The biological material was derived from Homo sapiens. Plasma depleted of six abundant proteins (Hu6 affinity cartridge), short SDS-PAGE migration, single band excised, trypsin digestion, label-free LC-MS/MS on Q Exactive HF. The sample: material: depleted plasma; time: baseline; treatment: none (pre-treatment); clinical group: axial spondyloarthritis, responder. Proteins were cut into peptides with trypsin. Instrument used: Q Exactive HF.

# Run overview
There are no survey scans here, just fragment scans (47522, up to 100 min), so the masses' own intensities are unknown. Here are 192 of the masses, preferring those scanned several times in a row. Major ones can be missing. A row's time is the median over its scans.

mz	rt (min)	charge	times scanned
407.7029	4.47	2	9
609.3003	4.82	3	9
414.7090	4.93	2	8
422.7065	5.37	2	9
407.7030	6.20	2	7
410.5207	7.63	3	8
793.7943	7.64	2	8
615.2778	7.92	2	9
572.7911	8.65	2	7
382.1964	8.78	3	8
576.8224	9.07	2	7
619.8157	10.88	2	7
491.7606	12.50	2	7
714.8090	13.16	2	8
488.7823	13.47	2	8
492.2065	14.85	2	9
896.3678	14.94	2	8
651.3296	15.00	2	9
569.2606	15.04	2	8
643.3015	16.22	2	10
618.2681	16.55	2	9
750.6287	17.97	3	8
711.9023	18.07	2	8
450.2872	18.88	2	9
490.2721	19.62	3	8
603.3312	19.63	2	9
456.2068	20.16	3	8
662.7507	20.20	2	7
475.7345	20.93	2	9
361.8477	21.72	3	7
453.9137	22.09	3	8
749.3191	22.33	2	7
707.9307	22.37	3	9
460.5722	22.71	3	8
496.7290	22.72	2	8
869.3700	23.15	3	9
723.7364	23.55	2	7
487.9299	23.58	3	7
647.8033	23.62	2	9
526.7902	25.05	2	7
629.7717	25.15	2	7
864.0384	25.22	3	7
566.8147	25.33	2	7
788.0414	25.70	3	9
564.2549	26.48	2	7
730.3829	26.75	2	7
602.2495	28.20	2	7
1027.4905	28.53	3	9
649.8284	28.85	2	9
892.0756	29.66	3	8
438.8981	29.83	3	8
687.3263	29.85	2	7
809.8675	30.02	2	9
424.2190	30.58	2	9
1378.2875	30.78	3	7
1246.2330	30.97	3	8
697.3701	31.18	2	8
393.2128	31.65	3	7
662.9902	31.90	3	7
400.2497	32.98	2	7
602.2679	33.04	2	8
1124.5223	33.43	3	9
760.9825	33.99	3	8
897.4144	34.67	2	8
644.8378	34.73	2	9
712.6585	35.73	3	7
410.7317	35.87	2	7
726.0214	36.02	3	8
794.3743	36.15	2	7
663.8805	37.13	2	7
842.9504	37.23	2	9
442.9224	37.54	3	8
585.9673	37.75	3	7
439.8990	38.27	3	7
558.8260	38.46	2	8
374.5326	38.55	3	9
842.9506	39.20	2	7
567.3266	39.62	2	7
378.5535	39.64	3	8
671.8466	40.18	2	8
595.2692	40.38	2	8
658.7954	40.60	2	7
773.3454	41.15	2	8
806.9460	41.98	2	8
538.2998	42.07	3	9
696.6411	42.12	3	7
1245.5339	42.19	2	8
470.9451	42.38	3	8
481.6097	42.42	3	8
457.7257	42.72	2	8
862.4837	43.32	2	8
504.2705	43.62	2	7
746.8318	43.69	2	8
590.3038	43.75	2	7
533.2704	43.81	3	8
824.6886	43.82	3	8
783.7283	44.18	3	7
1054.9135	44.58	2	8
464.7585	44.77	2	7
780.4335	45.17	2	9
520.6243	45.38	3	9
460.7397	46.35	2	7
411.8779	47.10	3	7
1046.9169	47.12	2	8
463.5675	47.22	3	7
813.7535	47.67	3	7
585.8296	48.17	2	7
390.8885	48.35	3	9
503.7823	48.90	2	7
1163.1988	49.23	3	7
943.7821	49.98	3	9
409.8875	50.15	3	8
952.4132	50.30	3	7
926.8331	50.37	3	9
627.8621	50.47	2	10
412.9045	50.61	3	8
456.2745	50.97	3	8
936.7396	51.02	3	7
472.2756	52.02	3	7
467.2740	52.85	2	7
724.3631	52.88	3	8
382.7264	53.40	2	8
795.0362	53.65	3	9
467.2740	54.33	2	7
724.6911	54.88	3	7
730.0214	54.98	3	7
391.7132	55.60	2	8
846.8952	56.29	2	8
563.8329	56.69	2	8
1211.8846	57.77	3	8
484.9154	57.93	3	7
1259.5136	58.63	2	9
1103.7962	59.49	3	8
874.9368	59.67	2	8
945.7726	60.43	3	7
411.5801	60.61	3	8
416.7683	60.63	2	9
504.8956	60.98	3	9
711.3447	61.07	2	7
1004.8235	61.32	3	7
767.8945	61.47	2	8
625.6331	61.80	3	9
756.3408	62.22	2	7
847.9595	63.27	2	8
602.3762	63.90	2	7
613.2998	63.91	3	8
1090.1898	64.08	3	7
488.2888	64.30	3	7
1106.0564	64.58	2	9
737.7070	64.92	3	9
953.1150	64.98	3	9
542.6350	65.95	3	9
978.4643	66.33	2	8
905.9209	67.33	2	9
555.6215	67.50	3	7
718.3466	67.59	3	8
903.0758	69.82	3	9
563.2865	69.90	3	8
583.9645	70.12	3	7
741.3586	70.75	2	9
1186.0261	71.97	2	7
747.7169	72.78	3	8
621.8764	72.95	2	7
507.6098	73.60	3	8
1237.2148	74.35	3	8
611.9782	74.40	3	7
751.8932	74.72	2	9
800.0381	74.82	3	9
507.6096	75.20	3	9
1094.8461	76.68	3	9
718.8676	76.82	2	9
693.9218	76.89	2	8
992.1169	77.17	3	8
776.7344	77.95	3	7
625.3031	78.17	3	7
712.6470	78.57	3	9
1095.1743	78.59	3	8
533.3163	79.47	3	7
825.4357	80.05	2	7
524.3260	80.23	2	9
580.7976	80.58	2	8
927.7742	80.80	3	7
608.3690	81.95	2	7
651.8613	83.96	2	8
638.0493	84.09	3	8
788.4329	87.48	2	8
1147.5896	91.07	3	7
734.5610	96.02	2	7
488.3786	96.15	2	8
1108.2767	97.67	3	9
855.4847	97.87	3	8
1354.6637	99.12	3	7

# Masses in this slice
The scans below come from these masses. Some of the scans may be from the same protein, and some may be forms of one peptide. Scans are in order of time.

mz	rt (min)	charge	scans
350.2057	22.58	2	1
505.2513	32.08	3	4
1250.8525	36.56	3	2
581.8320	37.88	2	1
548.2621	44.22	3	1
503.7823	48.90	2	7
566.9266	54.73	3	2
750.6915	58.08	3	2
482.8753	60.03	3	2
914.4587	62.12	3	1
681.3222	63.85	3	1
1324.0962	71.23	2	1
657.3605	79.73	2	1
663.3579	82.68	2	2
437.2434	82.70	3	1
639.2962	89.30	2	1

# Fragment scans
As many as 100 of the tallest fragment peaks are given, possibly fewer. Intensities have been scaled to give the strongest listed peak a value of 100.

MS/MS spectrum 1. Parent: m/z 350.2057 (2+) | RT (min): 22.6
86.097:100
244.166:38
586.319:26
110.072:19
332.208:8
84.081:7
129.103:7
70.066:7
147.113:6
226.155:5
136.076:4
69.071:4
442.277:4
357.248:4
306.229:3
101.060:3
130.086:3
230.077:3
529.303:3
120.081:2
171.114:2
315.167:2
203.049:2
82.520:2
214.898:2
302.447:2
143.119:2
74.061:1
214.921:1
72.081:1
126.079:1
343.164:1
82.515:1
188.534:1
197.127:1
Ranked matches:
  IGGDLPK, confident
Protein: Neural cell adhesion molecule L1-like protein (CHL1, O00533)
Fragment ions: 147.113 (y1); 244.166 (y2); 357.248 (y3); 529.303 (y5); 586.319 (y6); 171.114 (b2); 343.164 (b4); 129.103 (y1-H2O); 130.086 (y1-NH3); 226.155 (y2-H2O); 143.119 (a2); 315.167 (a4); 230.077 (GGD internal); 70.066 (imm P); 84.081 (imm K-NH3); 86.097 (imm L/I)

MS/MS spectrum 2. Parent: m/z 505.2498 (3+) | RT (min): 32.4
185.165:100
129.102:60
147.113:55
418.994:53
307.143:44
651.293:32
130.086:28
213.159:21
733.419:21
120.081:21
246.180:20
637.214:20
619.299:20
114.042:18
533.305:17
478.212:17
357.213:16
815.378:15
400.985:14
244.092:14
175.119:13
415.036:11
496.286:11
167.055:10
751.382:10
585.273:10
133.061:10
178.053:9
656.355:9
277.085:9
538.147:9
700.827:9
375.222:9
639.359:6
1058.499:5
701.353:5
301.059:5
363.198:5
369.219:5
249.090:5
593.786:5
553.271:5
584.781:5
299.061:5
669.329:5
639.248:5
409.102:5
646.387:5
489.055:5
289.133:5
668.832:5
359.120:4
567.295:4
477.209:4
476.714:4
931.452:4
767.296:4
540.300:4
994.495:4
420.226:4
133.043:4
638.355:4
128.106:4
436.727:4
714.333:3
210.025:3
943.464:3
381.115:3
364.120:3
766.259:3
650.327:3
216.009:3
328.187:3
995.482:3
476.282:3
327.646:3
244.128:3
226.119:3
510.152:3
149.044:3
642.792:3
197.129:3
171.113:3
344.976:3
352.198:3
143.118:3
Ranked matches:
  LVDQDKTM(+15.99)FIC(+57.02)K, confident
Protein: Complement factor I (CFI, P05156)
Fragment ions: 147.113 (y1); 307.143 (y2); 420.226 (y3); 567.295 (y4); 714.333 (y5); 815.378 (y6); 943.464 (y7); 1058.499 (y8); 593.786 (y9++); 651.293 (y10++); 700.827 (y11++); 213.159 (b2); 328.187 (b3); 129.102 (y1-H2O); 130.086 (y1-NH3); 289.133 (y2-H2O); 751.382 (y6-CH4SO); 994.495 (y8-CH4SO); 584.781 (y9-H2O++); 585.273 (y9-NH3++); 619.299 (y10-CH4SO++); 642.792 (y10-NH3++); 668.832 (y11-CH4SO++); 553.271 (b5-H2O); 185.165 (a2); 359.120 (DQD internal); 120.081 (imm F); 133.043 (imm C(cam)); 669.329 (y11-CH4SO++ isotope)

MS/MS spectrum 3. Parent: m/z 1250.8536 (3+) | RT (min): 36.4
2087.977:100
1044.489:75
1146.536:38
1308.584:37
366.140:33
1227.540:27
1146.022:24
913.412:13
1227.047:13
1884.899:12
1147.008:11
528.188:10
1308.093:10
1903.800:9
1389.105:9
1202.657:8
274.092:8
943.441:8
Ranked matches: no confident match

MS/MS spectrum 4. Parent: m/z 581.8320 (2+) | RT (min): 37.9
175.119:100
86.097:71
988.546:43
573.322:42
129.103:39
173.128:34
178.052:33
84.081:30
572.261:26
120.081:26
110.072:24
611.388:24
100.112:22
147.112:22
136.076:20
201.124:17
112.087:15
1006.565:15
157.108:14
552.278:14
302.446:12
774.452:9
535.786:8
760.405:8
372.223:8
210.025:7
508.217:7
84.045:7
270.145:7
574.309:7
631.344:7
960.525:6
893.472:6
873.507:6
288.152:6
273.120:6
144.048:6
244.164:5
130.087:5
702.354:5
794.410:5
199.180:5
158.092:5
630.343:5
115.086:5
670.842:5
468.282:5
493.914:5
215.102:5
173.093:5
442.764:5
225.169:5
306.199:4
Ranked matches:
  RIVIEYVDR, confident
Protein: Complement factor I (CFI, P05156)
Fragment ions: 175.119 (y1); 552.278 (y4); 794.410 (y6); 893.472 (y7); 1006.565 (y8); 611.388 (b5); 306.199 (b5++); 774.452 (b6); 988.546 (b8); 157.108 (y1-H2O); 158.092 (y1-NH3); 273.120 (y2-NH3); 573.322 (parent-NH3++); 215.102 (VD internal); 84.045 (imm E-H2O); 86.097 (imm L/I); 112.087 (imm R-NH3); 136.076 (imm Y)

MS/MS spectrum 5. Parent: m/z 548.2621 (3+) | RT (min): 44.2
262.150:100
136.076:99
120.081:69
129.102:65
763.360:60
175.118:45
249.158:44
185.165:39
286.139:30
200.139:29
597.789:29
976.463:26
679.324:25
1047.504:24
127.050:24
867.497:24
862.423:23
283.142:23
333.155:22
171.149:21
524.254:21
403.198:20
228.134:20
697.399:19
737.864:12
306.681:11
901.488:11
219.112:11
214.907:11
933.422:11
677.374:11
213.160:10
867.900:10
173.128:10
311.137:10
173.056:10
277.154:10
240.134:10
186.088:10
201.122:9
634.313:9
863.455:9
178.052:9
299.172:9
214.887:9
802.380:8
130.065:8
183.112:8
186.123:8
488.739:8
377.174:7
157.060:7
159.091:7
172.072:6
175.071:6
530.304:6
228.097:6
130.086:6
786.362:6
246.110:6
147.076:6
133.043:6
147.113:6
Ranked matches:
  GDLYFANVEEKDSR, confident
Protein: Neural cell adhesion molecule L1-like protein (CHL1, O00533)
Fragment ions: 175.118 (y1); 262.150 (y2); 377.174 (y3); 634.313 (y5); 763.360 (y6); 862.423 (y7); 976.463 (y8); 488.739 (y8++); 1047.504 (y9); 524.254 (y9++); 597.789 (y10++); 679.324 (y11++); 173.056 (b2); 286.139 (b3); 186.088 (AN internal); 219.112 (FA internal); 249.158 (LY-CO internal); 277.154 (LY internal); 283.142 (YF-CO internal); 311.137 (YF internal); 333.155 (FAN internal); 120.081 (imm F); 136.076 (imm Y)

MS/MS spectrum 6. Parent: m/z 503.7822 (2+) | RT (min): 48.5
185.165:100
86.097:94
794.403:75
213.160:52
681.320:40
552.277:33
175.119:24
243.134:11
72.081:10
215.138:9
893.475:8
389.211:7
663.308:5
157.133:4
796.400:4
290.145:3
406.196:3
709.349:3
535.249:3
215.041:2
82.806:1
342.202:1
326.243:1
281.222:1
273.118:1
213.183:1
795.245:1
Compared with scan 4, this peptide measures about 156.10 Da lighter. Shared peaks include scan 4's y1, y4, y6 and y7.
Ranked matches:
  IVIEYVDR, confident
Protein: Complement factor I (CFI, P05156)
Fragment ions: 175.119 (y1); 290.145 (y2); 389.211 (y3); 552.277 (y4); 681.320 (y5); 794.403 (y6); 893.475 (y7); 213.160 (b2); 326.243 (b3); 273.118 (y2-NH3); 535.249 (y4-NH3); 663.308 (y5-H2O); 185.165 (a2); 215.138 (IE-CO internal); 243.134 (IE internal); 342.202 (VIE internal); 406.196 (IEY internal); 72.081 (imm V); 86.097 (imm L/I)

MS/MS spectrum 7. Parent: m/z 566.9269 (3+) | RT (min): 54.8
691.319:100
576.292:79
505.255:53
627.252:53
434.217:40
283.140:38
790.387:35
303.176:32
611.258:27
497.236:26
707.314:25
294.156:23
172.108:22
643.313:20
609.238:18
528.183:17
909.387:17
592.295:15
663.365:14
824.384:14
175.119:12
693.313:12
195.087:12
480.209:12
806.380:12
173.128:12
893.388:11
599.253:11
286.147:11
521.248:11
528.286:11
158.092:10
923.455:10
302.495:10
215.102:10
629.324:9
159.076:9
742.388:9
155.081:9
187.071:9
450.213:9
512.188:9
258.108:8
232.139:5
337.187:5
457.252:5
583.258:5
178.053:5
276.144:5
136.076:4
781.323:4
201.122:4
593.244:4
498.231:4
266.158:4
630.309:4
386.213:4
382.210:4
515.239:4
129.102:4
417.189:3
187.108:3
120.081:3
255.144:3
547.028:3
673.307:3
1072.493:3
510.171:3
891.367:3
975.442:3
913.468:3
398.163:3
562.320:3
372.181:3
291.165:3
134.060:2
Ranked matches:
  DW(+31.99)HGVPGQVDAAMAGR, fairly confident
Protein: Vitronectin (VTN, P04004)
Fragment ions: 175.119 (y1); 232.139 (y2); 303.176 (y3); 434.217 (y4); 505.255 (y5); 576.292 (y6); 691.319 (y7); 790.387 (y8); 528.183 (b4); 627.252 (b5); 781.323 (b7); 909.387 (b8); 158.092 (y1-NH3); 286.147 (y3-NH3); 417.189 (y4-NH3); 673.307 (y7-H2O); 510.171 (b4-H2O); 609.238 (b5-H2O); 891.367 (b8-H2O); 599.253 (a5); 155.081 (PG internal); 159.076 (DA-CO internal); 187.071 (DA internal); 187.108 (VD-CO internal); 195.087 (HG internal); 215.102 (VD internal); 258.108 (DAA internal); 283.140 (PGQ internal); 294.156 (HGV internal); 382.210 (VPGQ internal); 497.236 (PGQVD internal)

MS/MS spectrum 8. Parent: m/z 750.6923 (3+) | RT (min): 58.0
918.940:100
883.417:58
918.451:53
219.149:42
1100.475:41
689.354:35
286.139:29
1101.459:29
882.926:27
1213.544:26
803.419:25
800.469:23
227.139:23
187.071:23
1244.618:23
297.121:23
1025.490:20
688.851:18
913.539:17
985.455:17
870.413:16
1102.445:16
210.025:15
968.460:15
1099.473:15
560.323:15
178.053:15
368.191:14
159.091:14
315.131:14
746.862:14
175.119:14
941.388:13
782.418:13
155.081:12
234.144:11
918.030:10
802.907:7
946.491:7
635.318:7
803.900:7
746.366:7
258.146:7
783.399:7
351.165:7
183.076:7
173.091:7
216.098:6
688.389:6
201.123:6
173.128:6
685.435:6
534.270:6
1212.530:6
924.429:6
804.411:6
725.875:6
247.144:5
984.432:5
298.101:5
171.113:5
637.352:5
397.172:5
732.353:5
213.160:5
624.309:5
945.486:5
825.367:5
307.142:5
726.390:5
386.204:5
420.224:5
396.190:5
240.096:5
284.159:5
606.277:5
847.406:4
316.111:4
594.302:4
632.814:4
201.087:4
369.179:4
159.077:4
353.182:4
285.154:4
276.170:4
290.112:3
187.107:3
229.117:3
Ranked matches:
  EANVAC(+57.02)LDLGFQQ(+0.98)GADTQRR, tentative
  EANVAC(+57.02)LDLGFQ(+0.98)QGADTQRR, tentative
Protein: Complement factor I (CFI, P05156)
Fragment ions (first sequence): 175.119 (y1); 560.323 (y4); 803.419 (y7); 632.814 (y11++); 689.354 (y12++); 746.862 (y13++); 883.417 (y15++); 918.940 (y16++); 968.460 (y17++); 1025.490 (y18++); 201.087 (b2); 315.131 (b3); 183.076 (b2-H2O); 297.121 (b3-H2O); 298.101 (b3-NH3); 396.190 (b4-H2O); 397.172 (b4-NH3); 173.091 (a2); 285.154 (ANV internal); 286.139 (DLG internal)

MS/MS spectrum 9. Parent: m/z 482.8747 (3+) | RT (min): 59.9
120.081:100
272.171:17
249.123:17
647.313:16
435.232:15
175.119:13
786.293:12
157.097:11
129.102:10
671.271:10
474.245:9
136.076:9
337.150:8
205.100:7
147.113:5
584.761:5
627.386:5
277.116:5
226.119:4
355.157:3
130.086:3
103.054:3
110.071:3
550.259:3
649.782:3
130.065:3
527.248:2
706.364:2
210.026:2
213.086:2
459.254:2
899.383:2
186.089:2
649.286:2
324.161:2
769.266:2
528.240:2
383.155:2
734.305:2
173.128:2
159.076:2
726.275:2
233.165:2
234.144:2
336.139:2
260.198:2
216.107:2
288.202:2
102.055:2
Ranked matches:
  FEDGVLDPDYPR plus an aluminium ion in place of three protons (+23.958 Da), site not determined, fairly confident
Protein: Vitronectin (VTN, P04004)
Fragment ions: 175.119 (y1); 272.171 (y2); 435.232 (y3); 550.259 (y4); 647.313 (y5); 324.161 (y5++); 786.293 (y6); 899.383 (y7); 528.240 (y9++); 277.116 (b2); 769.266 (y6-NH3); 249.123 (a2); 129.102 (GV-CO internal); 157.097 (GV internal); 213.086 (PD internal); 102.055 (imm E); 120.081 (imm F); 136.076 (imm Y)

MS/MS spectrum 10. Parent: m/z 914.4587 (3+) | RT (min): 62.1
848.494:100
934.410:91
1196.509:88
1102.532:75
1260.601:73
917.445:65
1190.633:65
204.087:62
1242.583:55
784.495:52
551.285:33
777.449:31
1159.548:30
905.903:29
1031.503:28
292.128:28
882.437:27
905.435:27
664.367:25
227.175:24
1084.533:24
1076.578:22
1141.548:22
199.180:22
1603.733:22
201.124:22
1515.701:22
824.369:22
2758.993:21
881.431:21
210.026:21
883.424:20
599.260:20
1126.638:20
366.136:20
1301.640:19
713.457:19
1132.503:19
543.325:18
Ranked matches:
  IIFHENYNAGTYQNDIALIEM(+15.99)KK, confident
Protein: Complement factor I (CFI, P05156)
Fragment ions: 551.285 (y4); 664.367 (y5); 777.449 (y6); 848.494 (y7); 1190.633 (y10); 227.175 (b2); 917.445 (b7); 1031.503 (b8); 1102.532 (b9); 1159.548 (b10); 1260.601 (b11); 713.457 (y6-CH4SO); 784.495 (y7-CH4SO); 1126.638 (y10-CH4SO); 1084.533 (b9-H2O); 1141.548 (b10-H2O); 1242.583 (b11-H2O); 824.369 (b14-H2O++); 199.180 (a2); 292.128 (YQ internal)

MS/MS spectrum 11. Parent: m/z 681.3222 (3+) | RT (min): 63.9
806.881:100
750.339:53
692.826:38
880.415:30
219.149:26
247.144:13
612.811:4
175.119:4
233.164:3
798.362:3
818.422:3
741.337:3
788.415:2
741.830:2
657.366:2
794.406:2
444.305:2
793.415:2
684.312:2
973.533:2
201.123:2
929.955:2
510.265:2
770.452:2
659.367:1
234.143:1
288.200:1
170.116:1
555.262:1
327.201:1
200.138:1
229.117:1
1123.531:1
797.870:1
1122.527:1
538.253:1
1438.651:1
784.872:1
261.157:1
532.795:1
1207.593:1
Ranked matches: not identified

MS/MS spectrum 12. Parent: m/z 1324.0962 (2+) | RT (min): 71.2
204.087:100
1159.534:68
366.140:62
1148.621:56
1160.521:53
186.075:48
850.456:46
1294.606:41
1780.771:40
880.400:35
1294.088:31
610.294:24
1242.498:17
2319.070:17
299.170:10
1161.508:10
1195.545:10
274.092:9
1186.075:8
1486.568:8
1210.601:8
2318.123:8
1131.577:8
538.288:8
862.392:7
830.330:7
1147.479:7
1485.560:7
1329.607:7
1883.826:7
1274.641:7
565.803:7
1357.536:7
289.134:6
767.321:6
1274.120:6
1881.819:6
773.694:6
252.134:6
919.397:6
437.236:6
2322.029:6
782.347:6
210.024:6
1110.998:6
Ranked matches: unknown

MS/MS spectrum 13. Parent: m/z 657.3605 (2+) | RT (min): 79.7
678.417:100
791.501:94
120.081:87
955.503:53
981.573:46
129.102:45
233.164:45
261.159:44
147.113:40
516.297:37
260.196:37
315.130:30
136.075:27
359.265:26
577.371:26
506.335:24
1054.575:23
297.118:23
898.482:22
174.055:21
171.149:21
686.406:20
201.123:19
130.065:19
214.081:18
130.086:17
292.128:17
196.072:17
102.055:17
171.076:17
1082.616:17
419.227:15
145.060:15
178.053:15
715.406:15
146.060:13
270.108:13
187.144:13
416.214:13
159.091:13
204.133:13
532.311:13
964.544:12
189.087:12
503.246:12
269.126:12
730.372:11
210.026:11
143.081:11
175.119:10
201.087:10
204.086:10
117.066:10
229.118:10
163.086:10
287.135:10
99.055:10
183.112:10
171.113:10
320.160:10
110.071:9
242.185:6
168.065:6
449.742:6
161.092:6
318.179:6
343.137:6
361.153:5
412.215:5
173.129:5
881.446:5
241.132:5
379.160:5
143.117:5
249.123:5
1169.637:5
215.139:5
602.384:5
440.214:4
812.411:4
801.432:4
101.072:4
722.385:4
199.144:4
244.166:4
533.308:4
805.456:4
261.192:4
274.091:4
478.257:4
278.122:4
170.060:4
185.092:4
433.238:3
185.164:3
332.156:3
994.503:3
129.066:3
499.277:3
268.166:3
Ranked matches:
  GSSTW(+3.99)LTAFVLK, fairly confident
Protein: Complement C4-B (C4B, P0C0L5)
Fragment ions: 147.113 (y1); 260.196 (y2); 359.265 (y3); 506.335 (y4); 577.371 (y5); 678.417 (y6); 791.501 (y7); 981.573 (y8); 1082.616 (y9); 145.060 (b2); 129.102 (y1-H2O); 130.086 (y1-NH3); 242.185 (y2-H2O); 964.544 (y8-NH3); 214.081 (b3-H2O); 315.130 (b4-H2O); 117.066 (a2); 318.179 (AFV internal); 320.160 (TAF internal); 361.153 (STW(+3.99)-H2O internal); 379.160 (STW(+3.99) internal); 419.227 (TAFV internal); 120.081 (imm F); 159.091 (imm W)

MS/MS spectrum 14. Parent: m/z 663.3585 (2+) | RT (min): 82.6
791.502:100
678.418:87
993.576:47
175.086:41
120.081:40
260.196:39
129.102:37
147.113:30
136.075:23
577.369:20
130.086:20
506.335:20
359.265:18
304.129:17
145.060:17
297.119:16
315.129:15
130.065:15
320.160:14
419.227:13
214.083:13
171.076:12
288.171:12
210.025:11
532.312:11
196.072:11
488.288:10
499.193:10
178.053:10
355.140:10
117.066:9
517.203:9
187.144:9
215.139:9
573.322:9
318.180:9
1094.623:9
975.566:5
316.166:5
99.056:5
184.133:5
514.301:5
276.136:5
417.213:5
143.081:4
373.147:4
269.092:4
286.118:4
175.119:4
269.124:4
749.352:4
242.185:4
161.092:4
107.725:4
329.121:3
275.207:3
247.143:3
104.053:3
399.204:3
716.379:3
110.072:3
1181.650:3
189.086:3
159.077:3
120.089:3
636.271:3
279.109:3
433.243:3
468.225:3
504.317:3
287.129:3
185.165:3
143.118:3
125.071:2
Against scan 13, this peptide measures about 12.00 Da heavier. The peaks in common include scan 13's b2, y1, y2, y3, y4, y5, y6 and y7. Shifted by that mass: scan 13's y8 to 993.576, y9 to 1094.623.
Ranked matches:
  GSSTW(+15.99)LTAFVLK, fairly confident
Protein: Complement C4-B (C4B, P0C0L5)
Fragment ions: 147.113 (y1); 260.196 (y2); 359.265 (y3); 506.335 (y4); 577.369 (y5); 678.418 (y6); 791.502 (y7); 993.576 (y8); 1094.623 (y9); 1181.650 (y10); 145.060 (b2); 749.352 (b7); 129.102 (y1-H2O); 130.086 (y1-NH3); 242.185 (y2-H2O); 975.566 (y8-H2O); 488.288 (y8-H2O++); 214.083 (b3-H2O); 315.129 (b4-H2O); 517.203 (b5-H2O); 117.066 (a2); 161.092 (ST-CO internal); 171.076 (ST-H2O internal); 187.144 (LT-CO internal); 189.086 (ST internal); 215.139 (LT internal); 247.143 (FV internal); 276.136 (TW(+15.99)-CO internal); 286.118 (TW(+15.99)-H2O internal); 288.171 (W(+15.99)L-CO internal); 304.129 (TW(+15.99) internal); 316.166 (W(+15.99)L internal); 318.180 (AFV internal); 320.160 (TAF internal); 399.204 (TW(+15.99)L-H2O internal); 417.213 (TW(+15.99)L internal); 419.227 (TAFV internal); 433.243 (LTAF internal); 120.081 (imm F)

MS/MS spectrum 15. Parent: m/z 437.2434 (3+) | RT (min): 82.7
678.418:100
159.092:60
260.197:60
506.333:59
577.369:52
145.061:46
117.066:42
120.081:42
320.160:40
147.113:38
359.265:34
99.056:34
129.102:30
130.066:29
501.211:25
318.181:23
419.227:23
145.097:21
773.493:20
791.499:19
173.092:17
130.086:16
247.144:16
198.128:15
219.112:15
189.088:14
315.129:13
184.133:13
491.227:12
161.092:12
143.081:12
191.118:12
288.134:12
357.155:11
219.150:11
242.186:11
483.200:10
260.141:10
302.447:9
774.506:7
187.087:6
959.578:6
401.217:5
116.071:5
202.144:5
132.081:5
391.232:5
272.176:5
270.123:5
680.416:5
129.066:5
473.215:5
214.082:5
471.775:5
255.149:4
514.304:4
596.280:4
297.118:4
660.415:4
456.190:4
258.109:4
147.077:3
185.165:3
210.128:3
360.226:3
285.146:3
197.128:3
Compared with scan 13, this peptide measures about 4.00 Da lighter. Recurring here: scan 13's b2, y1, y2, y3, y4, y5, y6 and y7.
Ranked matches:
  GSSTWLTAFVLK, confident
Protein: Complement C4-B (C4B, P0C0L5)
Fragment ions: 147.113 (y1); 260.197 (y2); 359.265 (y3); 506.333 (y4); 577.369 (y5); 678.418 (y6); 791.499 (y7); 145.061 (b2); 129.102 (y1-H2O); 130.086 (y1-NH3); 242.186 (y2-H2O); 773.493 (y7-H2O); 959.578 (y8-H2O); 214.082 (b3-H2O); 315.129 (b4-H2O); 501.211 (b5-H2O); 117.066 (a2); 145.097 (TA-CO internal); 161.092 (ST-CO internal); 173.092 (TA internal); 189.088 (ST internal); 191.118 (AF-CO internal); 219.112 (AF internal); 219.150 (FV-CO internal); 247.144 (FV internal); 260.141 (TW-CO internal); 270.123 (TW-H2O internal); 288.134 (TW internal); 318.181 (AFV internal); 320.160 (TAF internal); 360.226 (FVL internal); 401.217 (TWL internal); 419.227 (TAFV internal); 120.081 (imm F); 159.092 (imm W)

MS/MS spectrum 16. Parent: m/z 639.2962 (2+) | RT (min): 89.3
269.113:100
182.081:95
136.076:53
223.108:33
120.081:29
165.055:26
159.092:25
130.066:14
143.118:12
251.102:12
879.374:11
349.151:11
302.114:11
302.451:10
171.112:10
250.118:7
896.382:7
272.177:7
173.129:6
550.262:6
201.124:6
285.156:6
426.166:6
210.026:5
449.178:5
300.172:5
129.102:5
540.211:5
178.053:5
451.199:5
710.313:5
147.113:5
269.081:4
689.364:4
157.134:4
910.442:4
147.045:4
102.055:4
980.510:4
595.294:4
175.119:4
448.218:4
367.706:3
Ranked matches:
  VANYFDWISY, confident
Protein: Complement factor I (CFI, P05156)
Fragment ions: 182.081 (y1); 269.113 (y2); 171.112 (b2); 285.156 (b3); 448.218 (b4); 595.294 (b5); 710.313 (b6); 896.382 (b7); 251.102 (y2-H2O); 550.262 (y4-H2O); 879.374 (b7-NH3); 143.118 (a2); 173.129 (IS-CO internal); 201.124 (IS internal); 272.177 (WI-CO internal); 300.172 (WI internal); 302.114 (DW internal); 349.151 (ANY internal); 426.166 (YFD internal); 449.178 (FDW internal); 540.211 (NYFD internal); 120.081 (imm F); 136.076 (imm Y); 159.092 (imm W)

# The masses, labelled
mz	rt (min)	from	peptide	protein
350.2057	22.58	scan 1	IGGDLPK	CHL1
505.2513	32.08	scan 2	LVDQDKTM(+15.99)FIC(+57.02)K	CFI
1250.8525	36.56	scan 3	unlabelled	-
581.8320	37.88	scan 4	RIVIEYVDR	CFI
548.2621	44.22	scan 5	GDLYFANVEEKDSR	CHL1
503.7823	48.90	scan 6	IVIEYVDR	CFI
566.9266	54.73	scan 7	DW(+31.99)HGVPGQVDAAMAGR	VTN
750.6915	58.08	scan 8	EANVAC(+57.02)LDLGFQQ(+0.98)GADTQRR (site uncertain)	CFI
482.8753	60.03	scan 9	FEDGVLDPDYPR + an aluminium ion in place of three protons (+23.958 Da) (site open)	VTN
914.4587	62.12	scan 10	IIFHENYNAGTYQNDIALIEM(+15.99)KK	CFI
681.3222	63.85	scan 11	unlabelled	-
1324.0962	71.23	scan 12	unlabelled	-
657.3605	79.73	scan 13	GSSTW(+3.99)LTAFVLK	C4B
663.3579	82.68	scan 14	GSSTW(+15.99)LTAFVLK	C4B
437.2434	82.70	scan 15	GSSTWLTAFVLK	C4B
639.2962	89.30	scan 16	VANYFDWISY	CFI

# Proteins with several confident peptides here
- Scans 1 and 5: 2 peptides of Neural cell adhesion molecule L1-like protein (CHL1, O00533). These scans cover residues 186-199 and 277-283 of its 1208 residues.
- Scans 2, 4, 6, 8, 10 and 16: 6 peptides of Complement factor I (CFI, P05156). These scans cover residues 131-142, 149-168, 406-437 and 562-571 of its 583 residues.
- Scans 7 and 9: 2 peptides of Vitronectin (VTN, P04004). These scans cover residues 230-241 and 338-353 of its 478 residues.